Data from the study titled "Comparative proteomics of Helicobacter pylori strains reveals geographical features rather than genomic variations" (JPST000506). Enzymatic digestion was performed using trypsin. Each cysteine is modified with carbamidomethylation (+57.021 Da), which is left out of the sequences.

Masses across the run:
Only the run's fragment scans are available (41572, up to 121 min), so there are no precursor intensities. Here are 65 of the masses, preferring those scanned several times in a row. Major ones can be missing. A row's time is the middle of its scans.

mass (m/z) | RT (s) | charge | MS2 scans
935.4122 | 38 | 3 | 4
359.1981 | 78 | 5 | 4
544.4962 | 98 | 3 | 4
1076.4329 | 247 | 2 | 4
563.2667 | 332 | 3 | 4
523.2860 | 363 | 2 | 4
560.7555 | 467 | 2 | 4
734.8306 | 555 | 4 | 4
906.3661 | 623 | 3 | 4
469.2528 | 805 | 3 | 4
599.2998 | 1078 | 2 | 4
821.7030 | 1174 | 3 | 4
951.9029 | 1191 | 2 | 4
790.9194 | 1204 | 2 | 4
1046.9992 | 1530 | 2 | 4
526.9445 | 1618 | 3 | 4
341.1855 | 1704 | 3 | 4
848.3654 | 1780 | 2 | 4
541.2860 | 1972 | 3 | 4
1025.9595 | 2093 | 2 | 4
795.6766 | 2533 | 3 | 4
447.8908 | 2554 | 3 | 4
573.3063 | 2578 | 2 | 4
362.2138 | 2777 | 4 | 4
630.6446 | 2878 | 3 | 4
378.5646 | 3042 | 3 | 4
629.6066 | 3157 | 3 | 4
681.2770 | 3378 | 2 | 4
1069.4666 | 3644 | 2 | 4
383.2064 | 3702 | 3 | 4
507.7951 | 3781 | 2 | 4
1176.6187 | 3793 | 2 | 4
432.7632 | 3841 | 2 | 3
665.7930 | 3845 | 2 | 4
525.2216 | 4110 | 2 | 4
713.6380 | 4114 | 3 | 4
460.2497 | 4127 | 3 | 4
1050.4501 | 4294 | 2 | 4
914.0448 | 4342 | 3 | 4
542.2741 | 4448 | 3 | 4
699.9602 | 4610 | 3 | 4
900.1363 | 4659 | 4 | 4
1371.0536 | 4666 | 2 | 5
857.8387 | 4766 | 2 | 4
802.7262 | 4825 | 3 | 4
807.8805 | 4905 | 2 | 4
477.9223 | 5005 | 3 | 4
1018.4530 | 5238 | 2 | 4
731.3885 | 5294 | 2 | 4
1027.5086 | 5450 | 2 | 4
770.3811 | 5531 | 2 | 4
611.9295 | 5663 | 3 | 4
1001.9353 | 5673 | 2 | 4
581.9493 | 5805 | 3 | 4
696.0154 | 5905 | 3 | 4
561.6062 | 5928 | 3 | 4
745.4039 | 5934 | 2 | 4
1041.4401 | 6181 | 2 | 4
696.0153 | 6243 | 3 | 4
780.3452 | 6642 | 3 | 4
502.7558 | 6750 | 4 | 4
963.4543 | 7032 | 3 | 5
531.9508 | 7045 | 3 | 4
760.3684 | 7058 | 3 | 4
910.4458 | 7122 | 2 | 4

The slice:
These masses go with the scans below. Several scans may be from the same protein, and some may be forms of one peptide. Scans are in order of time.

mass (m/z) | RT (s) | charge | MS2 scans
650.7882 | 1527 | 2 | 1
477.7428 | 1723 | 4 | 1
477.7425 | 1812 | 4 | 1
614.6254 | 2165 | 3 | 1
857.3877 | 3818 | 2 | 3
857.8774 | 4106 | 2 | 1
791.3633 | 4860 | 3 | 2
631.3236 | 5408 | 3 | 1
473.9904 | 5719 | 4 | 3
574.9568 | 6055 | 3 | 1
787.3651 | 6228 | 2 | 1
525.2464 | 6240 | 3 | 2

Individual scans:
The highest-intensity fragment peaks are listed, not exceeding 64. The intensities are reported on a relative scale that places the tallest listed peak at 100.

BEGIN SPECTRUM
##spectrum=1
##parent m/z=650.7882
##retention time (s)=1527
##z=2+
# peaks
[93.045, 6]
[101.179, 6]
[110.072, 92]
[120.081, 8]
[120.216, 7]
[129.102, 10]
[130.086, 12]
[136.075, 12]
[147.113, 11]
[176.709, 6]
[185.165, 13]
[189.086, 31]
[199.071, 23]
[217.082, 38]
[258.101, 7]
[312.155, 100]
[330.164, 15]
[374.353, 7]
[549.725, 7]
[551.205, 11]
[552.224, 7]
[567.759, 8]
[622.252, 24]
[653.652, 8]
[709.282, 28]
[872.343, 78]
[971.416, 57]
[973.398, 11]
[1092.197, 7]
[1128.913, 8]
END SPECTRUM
Rank 1: DTIVYSACEDK
How sure: firm
Protein: Agmatine/peptidylarginine deiminase (HG562_00245, A0AAE7P5M7)
Assigned peaks: 147.11 y1+, 551.21 y4+, 622.25 y5+, 709.28 y6+, 872.34 y7+, 971.42 y8+, 217.08 b2+, 330.16 b3+, 129.10 y1-H2O+, 130.09 y1-NH3+, 199.07 b2-H2O+, 312.16 b3-H2O+, 189.09 a2+, 136.08 immonium Y

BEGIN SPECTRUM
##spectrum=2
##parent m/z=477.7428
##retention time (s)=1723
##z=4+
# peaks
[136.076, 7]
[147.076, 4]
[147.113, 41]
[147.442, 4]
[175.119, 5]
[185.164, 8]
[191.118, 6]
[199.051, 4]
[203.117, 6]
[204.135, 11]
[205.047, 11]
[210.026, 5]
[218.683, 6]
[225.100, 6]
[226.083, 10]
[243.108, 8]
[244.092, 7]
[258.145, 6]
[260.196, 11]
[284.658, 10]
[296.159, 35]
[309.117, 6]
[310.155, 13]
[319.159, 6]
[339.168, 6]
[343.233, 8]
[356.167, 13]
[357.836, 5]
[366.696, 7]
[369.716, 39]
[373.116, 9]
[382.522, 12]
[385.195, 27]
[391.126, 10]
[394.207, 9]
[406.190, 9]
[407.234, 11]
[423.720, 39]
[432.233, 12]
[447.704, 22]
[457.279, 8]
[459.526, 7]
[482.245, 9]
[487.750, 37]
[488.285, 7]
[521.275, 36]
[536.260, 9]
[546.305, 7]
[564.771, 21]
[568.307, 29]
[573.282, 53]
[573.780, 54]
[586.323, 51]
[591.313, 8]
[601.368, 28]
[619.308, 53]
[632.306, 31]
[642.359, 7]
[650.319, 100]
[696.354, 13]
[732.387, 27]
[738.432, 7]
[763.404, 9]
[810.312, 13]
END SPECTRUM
Rank 1: NRNPHLNQNGIENM(ox)LK
How sure: firm
Protein: a variant or close relative of Agmatine/peptidylarginine deiminase (HG562_00245, A0AAE7P5M7)
Assigned peaks: 147.11 y1+, 260.20 y2+, 407.23 y3+, 521.28 y4+, 650.32 y5+, 763.40 y6+, 385.20 b3+, 482.25 b4+, 619.31 b5+, 310.16 b5++, 732.39 b6+, 366.70 b6++, 423.72 b7++, 487.75 b8++, 573.28 b10++, 382.52 b10+++, 343.23 y3-CH4SO+, 457.28 y4-CH4SO+, 586.32 y5-CH4SO+, 632.31 y5-H2O+, 536.26 b9-NH3++, 564.77 b10-NH3++, 591.31 a5+, 226.08 int. EN-H2O, 243.11 int. NQ, 244.09 int. EN, 373.12 int. ENM(ox)-H2O, 391.13 int. ENM(ox), 573.78 b10++ iso1

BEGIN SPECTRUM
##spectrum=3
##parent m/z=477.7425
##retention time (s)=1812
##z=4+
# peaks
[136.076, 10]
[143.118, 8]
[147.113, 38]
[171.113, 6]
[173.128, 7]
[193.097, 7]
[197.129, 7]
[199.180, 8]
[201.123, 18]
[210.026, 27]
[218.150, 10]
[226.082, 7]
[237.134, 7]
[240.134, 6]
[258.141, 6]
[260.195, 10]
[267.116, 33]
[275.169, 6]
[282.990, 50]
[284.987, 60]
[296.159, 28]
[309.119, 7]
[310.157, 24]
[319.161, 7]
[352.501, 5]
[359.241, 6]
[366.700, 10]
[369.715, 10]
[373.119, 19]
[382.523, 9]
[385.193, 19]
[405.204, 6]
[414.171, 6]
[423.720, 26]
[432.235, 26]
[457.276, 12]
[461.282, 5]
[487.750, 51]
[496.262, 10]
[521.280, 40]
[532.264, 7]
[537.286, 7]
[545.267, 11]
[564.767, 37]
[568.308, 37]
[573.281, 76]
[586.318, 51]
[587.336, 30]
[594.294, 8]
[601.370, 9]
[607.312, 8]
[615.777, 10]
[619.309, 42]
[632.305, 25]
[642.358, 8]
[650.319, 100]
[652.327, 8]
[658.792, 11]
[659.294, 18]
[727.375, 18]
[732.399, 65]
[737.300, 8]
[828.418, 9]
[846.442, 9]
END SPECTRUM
Same precursor as scan 2. Recurring here: that scan's b7++, b8++, b10++, b10+++, y1+, y2+, y4+ and y5+.
Rank 1: NRNPHLNQNGIENM(ox)LK
How sure: firm
Protein: a variant or close relative of Agmatine/peptidylarginine deiminase (HG562_00245, A0AAE7P5M7)
Assigned peaks: 147.11 y1+, 260.20 y2+, 521.28 y4+, 650.32 y5+, 385.19 b3+, 193.10 b3++, 619.31 b5+, 310.16 b5++, 732.40 b6+, 366.70 b6++, 846.44 b7+, 423.72 b7++, 487.75 b8++, 573.28 b10++, 382.52 b10+++, 457.28 y4-CH4SO+, 586.32 y5-CH4SO+, 632.31 y5-H2O+, 828.42 b7-H2O+, 564.77 b10-NH3++, 143.12 int. GI-CO, 171.11 int. GI, 414.17 int. NQNG

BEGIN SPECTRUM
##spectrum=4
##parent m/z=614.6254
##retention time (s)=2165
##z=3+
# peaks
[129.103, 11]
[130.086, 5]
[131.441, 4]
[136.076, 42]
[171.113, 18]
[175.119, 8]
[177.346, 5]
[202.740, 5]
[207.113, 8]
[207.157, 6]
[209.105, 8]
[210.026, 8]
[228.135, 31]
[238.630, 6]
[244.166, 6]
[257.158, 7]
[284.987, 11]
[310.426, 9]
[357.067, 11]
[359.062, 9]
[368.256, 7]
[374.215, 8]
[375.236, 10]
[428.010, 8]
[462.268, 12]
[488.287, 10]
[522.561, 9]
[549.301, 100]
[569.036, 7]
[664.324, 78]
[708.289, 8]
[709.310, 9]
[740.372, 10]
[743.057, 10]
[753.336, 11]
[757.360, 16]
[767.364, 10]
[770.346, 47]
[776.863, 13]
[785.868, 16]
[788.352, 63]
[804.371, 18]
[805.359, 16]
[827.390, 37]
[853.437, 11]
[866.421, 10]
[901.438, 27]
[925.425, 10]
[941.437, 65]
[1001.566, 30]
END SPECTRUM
Rank 1: KGANQDSSINYDSSSRL
How sure: firm
Protein: CopG family transcriptional regulator (EC547_02820, A0AB37V0A3)
Assigned peaks: 375.24 y3+, 462.27 y4+, 549.30 y5+, 664.32 y6+, 827.39 y7+, 941.44 y8+, 257.16 b3+, 788.35 b8+, 901.44 b9+, 770.35 b8-H2O+, 228.14 int. IN, 136.08 immonium Y

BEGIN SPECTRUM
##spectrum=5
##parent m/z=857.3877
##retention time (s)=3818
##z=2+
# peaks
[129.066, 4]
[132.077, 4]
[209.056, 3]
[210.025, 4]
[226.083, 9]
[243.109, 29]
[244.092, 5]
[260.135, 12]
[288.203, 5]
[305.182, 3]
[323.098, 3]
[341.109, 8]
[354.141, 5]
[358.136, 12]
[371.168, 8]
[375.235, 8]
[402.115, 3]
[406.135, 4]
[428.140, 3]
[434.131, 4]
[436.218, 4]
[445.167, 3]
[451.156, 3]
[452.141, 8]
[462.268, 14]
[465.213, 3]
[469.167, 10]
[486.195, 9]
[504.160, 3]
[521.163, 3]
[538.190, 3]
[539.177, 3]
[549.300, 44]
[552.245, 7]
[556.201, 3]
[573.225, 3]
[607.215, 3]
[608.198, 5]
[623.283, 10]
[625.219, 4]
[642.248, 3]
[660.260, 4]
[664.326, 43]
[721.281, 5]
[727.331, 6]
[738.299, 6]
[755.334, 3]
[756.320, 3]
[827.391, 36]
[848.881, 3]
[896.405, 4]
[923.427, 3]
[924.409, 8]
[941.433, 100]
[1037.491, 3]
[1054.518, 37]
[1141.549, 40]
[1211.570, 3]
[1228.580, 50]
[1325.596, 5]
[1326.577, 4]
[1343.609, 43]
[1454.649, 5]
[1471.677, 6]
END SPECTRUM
Compared with scan 4, the neutral mass is about 128.09 Da lighter. Recurring here: scan 4's y3+, y4+, y5+, y6+, y7+ and y8+. Shifted by that mass: scan 4's b3+ to 129.07 (b2+ here), b8+ to 660.26 (b7+ here).
Rank 1: GANQDSSINYDSSSRL
How sure: firm
Protein: CopG family transcriptional regulator (EC547_02820, A0AB37V0A3)
Assigned peaks: 288.20 y2+, 375.24 y3+, 462.27 y4+, 549.30 y5+, 664.33 y6+, 827.39 y7+, 941.43 y8+, 1054.52 y9+, 1141.55 y10+, 1228.58 y11+, 1343.61 y12+, 1471.68 y13+, 129.07 b2+, 243.11 b3+, 371.17 b4+, 486.20 b5+, 573.23 b6+, 660.26 b7+, 923.43 y8-H2O+, 924.41 y8-NH3+, 1037.49 y9-NH3+, 1325.60 y12-H2O+, 1326.58 y12-NH3+, 1454.65 y13-NH3+, 727.33 y13-H2O++, 226.08 b3-NH3+, 354.14 b4-NH3+, 469.17 b5-NH3+, 556.20 b6-NH3+, 642.25 b7-H2O+, 755.33 b8-H2O+, 756.32 b8-NH3+, 848.88 prec-NH3++, 244.09 int. QD, 358.14 int. NQD, 445.17 int. NQDS

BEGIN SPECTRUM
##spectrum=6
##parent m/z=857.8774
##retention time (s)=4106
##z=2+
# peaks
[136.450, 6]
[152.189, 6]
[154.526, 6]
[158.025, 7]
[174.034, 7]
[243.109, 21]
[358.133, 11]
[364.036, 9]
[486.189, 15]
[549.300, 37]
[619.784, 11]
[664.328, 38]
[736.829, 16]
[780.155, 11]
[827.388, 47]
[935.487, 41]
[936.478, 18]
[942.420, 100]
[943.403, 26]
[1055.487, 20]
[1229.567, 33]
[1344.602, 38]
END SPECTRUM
Against scan 5, this peptide measures about 0.98 Da heavier. The peaks in common include that scan's b3+, b5+, y5+, y6+ and y7+. Shifted by that mass: scan 5's y8+ to 942.42, y9+ to 1055.49, y11+ to 1229.57, y12+ to 1344.60.
Rank 1: GANQDSSIN(deam)YDSSSRL
How sure: firm
Protein: CopG family transcriptional regulator (EC547_02820, A0AB37V0A3)
Assigned peaks: 549.30 y5+, 664.33 y6+, 827.39 y7+, 942.42 y8+, 1055.49 y9+, 1229.57 y11+, 1344.60 y12+, 736.83 y13++, 243.11 b3+, 486.19 b5+, 358.13 int. NQD

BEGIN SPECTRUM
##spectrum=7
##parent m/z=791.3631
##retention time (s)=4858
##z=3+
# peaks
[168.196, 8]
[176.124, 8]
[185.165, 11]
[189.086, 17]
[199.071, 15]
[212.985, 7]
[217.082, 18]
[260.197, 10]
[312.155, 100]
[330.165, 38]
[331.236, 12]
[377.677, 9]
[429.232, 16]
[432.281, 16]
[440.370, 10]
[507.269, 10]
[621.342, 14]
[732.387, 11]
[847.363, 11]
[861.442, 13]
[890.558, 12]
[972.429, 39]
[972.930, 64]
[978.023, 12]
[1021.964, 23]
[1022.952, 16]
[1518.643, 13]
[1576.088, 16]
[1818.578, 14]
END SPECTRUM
Rank 1: DTIVYSACEDKNDEHYTALK
How sure: good
Protein: Agmatine/peptidylarginine deiminase (HG562_00245, A0AAE7P5M7)
Assigned peaks: 260.20 y2+, 331.24 y3+, 432.28 y4+, 861.44 y7+, 847.36 y14++, 972.43 y16++, 1021.96 y17++, 217.08 b2+, 330.17 b3+, 429.23 b4+, 199.07 b2-H2O+, 312.16 b3-H2O+, 189.09 a2+, 972.93 y16++ iso1

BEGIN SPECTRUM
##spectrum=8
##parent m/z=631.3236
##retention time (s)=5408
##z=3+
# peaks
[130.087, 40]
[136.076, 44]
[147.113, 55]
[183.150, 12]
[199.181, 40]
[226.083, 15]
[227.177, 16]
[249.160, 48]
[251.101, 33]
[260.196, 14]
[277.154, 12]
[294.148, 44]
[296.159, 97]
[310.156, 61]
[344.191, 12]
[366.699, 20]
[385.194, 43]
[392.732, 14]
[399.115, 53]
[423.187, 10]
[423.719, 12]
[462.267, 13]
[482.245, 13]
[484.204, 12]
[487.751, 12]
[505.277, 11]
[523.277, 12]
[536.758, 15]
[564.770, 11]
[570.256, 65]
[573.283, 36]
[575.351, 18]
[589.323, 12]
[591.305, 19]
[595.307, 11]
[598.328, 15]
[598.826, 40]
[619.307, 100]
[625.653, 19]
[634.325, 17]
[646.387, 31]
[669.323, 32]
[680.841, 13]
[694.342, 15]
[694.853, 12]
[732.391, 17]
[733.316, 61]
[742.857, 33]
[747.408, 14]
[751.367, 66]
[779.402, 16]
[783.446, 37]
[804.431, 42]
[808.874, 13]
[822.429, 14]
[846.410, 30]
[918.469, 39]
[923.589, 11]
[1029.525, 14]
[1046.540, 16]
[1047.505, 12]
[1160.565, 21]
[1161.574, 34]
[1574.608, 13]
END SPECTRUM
Relative to scan 3, this peptide measures about 15.99 Da lighter. Shared peaks include that scan's b5++, b6+, b6++, b7++, b8++, b10++, y1+ and y2+. Shifted by that mass: that scan's y4+ to 505.28, y5+ to 634.33.
Rank 1: NRNPHLNQNGIENMLK
How sure: firm
Protein: a variant or close relative of Agmatine/peptidylarginine deiminase (HG562_00245, A0AAE7P5M7)
Assigned peaks: 147.11 y1+, 260.20 y2+, 505.28 y4+, 634.33 y5+, 747.41 y6+, 804.43 y7+, 918.47 y8+, 1046.54 y9+, 1160.57 y10+, 385.19 b3+, 482.25 b4+, 619.31 b5+, 310.16 b5++, 732.39 b6+, 366.70 b6++, 423.72 b7++, 487.75 b8++, 573.28 b10++, 694.34 b12++, 751.37 b13++, 130.09 y1-NH3+, 564.77 b10-NH3++, 742.86 b13-NH3++, 625.65 prec-NH3+++

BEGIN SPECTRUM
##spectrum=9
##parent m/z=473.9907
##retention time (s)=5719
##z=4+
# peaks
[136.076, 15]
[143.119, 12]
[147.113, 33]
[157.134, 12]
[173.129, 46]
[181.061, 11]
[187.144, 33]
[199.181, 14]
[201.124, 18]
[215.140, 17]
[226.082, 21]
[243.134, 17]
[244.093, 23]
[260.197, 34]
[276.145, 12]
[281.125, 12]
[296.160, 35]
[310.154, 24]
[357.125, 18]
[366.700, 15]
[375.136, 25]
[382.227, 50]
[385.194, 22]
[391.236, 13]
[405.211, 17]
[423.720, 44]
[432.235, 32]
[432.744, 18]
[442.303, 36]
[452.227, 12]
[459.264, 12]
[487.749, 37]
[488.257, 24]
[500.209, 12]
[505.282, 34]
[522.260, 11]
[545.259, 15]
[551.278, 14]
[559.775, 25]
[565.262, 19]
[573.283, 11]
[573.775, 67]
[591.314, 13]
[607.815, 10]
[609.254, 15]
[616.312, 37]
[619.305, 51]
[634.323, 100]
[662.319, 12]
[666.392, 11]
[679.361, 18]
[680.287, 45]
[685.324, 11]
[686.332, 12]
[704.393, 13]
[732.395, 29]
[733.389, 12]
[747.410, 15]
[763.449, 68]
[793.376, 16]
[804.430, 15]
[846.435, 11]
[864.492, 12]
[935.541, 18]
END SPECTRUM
Relative to scan 8, the neutral mass is about 0.98 Da heavier. The peaks in common include scan 8's b7++, b8++, y1+, y2+, y4+, y5+, y6+ and y7+. Moved by the same mass, divided by the ion's charge: scan 8's b10++ to 573.78.
Rank 1: NRNPHLNQN(deam)GIENMLK
How sure: firm
Protein: a variant or close relative of Agmatine/peptidylarginine deiminase (HG562_00245, A0AAE7P5M7)
Assigned peaks: 147.11 y1+, 260.20 y2+, 391.24 y3+, 505.28 y4+, 634.32 y5+, 747.41 y6+, 804.43 y7+, 385.19 b3+, 619.31 b5+, 310.15 b5++, 732.40 b6+, 366.70 b6++, 846.44 b7+, 423.72 b7++, 487.75 b8++, 545.26 b9++, 573.78 b10++, 488.26 y4-NH3+, 616.31 y5-H2O+, 565.26 b10-NH3++, 686.33 b12-NH3++, 591.31 a5+, 704.39 a6+, 215.14 int. IE-CO, 243.13 int. IE, 244.09 int. QN(deam), 357.13 int. ENM-H2O, 375.14 int. ENM

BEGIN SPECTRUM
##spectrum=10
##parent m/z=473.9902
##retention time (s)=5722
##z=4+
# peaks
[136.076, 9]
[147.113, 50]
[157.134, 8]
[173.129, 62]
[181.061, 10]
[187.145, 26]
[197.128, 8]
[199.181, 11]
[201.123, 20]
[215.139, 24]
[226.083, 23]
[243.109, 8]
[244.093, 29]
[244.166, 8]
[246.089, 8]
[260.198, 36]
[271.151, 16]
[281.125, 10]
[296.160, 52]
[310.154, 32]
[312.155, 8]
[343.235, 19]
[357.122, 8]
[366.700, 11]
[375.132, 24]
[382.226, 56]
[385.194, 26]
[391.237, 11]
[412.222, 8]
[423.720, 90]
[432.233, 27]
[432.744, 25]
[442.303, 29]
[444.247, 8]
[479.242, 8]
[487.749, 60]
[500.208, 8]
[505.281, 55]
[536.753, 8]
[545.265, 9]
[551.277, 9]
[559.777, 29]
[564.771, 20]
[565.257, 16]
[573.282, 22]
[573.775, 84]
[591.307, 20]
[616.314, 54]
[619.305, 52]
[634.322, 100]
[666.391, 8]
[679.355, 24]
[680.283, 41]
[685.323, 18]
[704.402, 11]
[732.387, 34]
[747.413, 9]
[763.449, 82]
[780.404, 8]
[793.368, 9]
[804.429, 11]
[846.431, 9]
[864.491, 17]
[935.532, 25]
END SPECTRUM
The same precursor as scan 9 and at about the same time. The peaks in common include scan 9's b10++, y1+, y2+, y3+, y4+, y5+, y6+ and y7+.
Rank 1: NRNPHLNQN(deam)GIENMLK
How sure: firm
Protein: a variant or close relative of Agmatine/peptidylarginine deiminase (HG562_00245, A0AAE7P5M7)
Assigned peaks: 147.11 y1+, 260.20 y2+, 391.24 y3+, 505.28 y4+, 634.32 y5+, 747.41 y6+, 804.43 y7+, 271.15 b2+, 385.19 b3+, 619.31 b5+, 310.15 b5++, 732.39 b6+, 366.70 b6++, 846.43 b7+, 423.72 b7++, 487.75 b8++, 545.27 b9++, 573.78 b10++, 616.31 y5-H2O+, 479.24 b8-NH3++, 536.75 b9-NH3++, 564.77 b10-H2O++, 565.26 b10-NH3++, 243.11 int. NQ, 244.09 int. QN(deam), 246.09 int. NM, 357.12 int. ENM-H2O, 375.13 int. ENM

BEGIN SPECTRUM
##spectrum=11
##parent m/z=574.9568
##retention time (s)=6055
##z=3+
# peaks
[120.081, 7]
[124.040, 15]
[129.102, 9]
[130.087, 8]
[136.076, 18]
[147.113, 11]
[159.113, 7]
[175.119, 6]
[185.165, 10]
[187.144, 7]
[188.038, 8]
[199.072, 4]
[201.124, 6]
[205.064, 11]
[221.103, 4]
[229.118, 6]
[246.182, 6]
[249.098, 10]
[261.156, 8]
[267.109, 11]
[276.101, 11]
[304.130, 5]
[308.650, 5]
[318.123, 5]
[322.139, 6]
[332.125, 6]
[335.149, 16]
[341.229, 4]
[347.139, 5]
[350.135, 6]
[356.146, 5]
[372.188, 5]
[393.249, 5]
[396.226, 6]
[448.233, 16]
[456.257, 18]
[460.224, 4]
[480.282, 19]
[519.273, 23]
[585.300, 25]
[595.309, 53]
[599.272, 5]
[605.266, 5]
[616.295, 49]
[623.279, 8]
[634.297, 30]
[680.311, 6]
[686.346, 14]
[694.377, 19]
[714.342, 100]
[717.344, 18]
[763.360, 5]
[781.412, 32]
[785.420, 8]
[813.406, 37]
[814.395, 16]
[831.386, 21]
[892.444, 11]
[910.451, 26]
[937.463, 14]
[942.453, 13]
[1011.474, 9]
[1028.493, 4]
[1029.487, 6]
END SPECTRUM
Rank 1: RLADEEVESVN(deam)SFVK
How sure: firm
Protein: CopG family transcriptional regulator (EC547_02820, A0AB37V0A3)
Assigned peaks: 147.11 y1+, 246.18 y2+, 393.25 y3+, 480.28 y4+, 595.31 y5+, 694.38 y6+, 781.41 y7+, 910.45 y8+, 341.23 b3+, 456.26 b4+, 585.30 b5+, 714.34 b6+, 813.41 b7+, 942.45 b8+, 1029.49 b9+, 129.10 y1-H2O+, 130.09 y1-NH3+, 892.44 y8-H2O+, 1011.47 b9-H2O+, 686.35 a6+, 785.42 a7+, 201.12 int. EV-CO, 229.12 int. EV, 332.13 int. N(deam)SF-H2O, 350.14 int. N(deam)SF, 120.08 immonium F

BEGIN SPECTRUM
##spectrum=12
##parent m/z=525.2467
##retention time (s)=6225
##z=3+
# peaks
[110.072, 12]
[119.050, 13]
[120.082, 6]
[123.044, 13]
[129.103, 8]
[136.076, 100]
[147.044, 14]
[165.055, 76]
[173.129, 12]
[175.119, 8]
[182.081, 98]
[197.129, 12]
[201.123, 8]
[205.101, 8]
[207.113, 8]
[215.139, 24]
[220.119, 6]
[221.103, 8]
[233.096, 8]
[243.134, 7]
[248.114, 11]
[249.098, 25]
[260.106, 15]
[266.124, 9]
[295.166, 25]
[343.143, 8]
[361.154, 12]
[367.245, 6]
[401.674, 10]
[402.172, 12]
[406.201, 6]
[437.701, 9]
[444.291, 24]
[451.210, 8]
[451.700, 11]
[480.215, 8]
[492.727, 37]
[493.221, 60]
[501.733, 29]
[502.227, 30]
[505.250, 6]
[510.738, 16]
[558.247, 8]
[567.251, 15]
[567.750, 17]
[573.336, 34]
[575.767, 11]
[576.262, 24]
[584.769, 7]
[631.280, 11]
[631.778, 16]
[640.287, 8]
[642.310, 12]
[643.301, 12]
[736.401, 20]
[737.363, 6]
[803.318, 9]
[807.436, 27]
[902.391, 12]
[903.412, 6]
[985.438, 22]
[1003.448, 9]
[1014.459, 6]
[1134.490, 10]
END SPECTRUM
Rank 1: QHGSLHCVTMQLY
How sure: good
Protein: Agmatine/peptidylarginine deiminase (HG562_00245, A0AAE7P5M7)
Assigned peaks: 182.08 y1+, 295.17 y2+, 266.12 b2+, 510.74 b9++, 576.26 b10++, 640.29 b11++, 406.20 y3-NH3+, 248.11 b2-H2O+, 249.10 b2-NH3+, 505.25 b5-H2O+, 642.31 b6-H2O+, 643.30 b6-NH3+, 401.67 b7-H2O++, 902.39 b8-NH3+, 451.21 b8-H2O++, 451.70 b8-NH3++, 1003.45 b9-NH3+, 501.73 b9-H2O++, 502.23 b9-NH3++, 1134.49 b10-NH3+, 567.25 b10-H2O++, 567.75 b10-NH3++, 631.28 b11-H2O++, 631.78 b11-NH3++, 173.13 int. SL-CO, 201.12 int. SL, 205.10 int. TM-CO, 233.10 int. TM, 260.11 int. CV, 343.14 int. CVT-H2O, 361.15 int. CVT, 110.07 immonium H, 136.08 immonium Y
Probably co-isolated: ELAYEGIVR, charge 2, m/z 525.29; its peaks: 175.12 y1+, 243.13 b2+, 444.29 y4+, 573.34 y5+, 736.40 y6+, 807.44 y7+

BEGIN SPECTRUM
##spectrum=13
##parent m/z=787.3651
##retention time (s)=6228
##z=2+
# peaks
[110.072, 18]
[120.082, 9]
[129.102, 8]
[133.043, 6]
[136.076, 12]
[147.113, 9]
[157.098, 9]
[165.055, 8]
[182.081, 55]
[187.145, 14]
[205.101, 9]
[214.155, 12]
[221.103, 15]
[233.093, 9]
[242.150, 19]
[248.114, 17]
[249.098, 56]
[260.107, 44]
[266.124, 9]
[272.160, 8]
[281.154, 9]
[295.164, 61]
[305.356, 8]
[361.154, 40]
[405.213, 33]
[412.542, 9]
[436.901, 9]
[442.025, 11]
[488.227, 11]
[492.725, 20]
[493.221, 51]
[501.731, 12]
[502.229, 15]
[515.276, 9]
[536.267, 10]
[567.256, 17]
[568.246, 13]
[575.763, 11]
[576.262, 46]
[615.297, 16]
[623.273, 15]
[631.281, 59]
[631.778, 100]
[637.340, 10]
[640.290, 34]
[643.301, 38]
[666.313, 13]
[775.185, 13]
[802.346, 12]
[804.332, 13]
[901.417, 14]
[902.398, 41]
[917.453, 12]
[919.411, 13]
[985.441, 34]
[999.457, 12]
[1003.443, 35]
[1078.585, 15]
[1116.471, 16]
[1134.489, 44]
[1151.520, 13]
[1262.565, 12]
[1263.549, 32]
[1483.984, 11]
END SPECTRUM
The same neutral mass as scan 12, at another charge and at about the same time. Shared peaks include that scan's b2+, b10++, b11++, y1+ and y2+.
Rank 1: QHGSLHCVTMQLY
How sure: good
Protein: Agmatine/peptidylarginine deiminase (HG562_00245, A0AAE7P5M7)
Assigned peaks: 182.08 y1+, 295.16 y2+, 266.12 b2+, 919.41 b8+, 1151.52 b10+, 576.26 b10++, 640.29 b11++, 405.21 y3-H2O+, 248.11 b2-H2O+, 249.10 b2-NH3+, 643.30 b6-NH3+, 802.35 b7-H2O+, 901.42 b8-H2O+, 902.40 b8-NH3+, 1003.44 b9-NH3+, 501.73 b9-H2O++, 502.23 b9-NH3++, 1134.49 b10-NH3+, 567.26 b10-H2O++, 1262.57 b11-NH3+, 631.28 b11-H2O++, 631.78 b11-NH3++, 214.16 int. QL-CO, 242.15 int. QL, 260.11 int. CV, 361.15 int. CVT, 110.07 immonium H, 133.04 immonium C(cam), 136.08 immonium Y

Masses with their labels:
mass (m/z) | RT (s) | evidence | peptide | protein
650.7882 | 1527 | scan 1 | DTIVYSACEDK | Agmatine/peptidylarginine deiminase (A0AAE7P5M7)
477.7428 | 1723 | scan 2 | NRNPHLNQNGIENM(ox)LK | a variant or close relative of Agmatine/peptidylarginine deiminase (A0AAE7P5M7)
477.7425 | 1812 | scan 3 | NRNPHLNQNGIENM(ox)LK | a variant or close relative of Agmatine/peptidylarginine deiminase (A0AAE7P5M7)
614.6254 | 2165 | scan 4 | KGANQDSSINYDSSSRL | CopG family transcriptional regulator (A0AB37V0A3)
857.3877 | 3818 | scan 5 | GANQDSSINYDSSSRL | CopG family transcriptional regulator (A0AB37V0A3)
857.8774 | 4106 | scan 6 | GANQDSSIN(deam)YDSSSRL | CopG family transcriptional regulator (A0AB37V0A3)
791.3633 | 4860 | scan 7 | DTIVYSACEDKNDEHYTALK | Agmatine/peptidylarginine deiminase (A0AAE7P5M7)
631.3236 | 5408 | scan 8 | NRNPHLNQNGIENMLK | a variant or close relative of Agmatine/peptidylarginine deiminase (A0AAE7P5M7)
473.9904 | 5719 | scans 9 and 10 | NRNPHLNQN(deam)GIENMLK | a variant or close relative of Agmatine/peptidylarginine deiminase (A0AAE7P5M7)
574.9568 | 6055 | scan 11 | RLADEEVESVN(deam)SFVK | CopG family transcriptional regulator (A0AB37V0A3)
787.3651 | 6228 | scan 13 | QHGSLHCVTMQLY | Agmatine/peptidylarginine deiminase (A0AAE7P5M7)
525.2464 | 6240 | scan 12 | QHGSLHCVTMQLY | Agmatine/peptidylarginine deiminase (A0AAE7P5M7)

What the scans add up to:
- Scans 1, 2, 3, 7, 8, 9, 10, 12 and 13: 4 peptides of Agmatine/peptidylarginine deiminase (HG562_00245, A0AAE7P5M7) or of its close relatives.
- Scans 4, 5, 6 and 11: 3 peptides of CopG family transcriptional regulator (EC547_02820, A0AB37V0A3). These scans cover residues 40-54 and 65-81 of its 81 residues.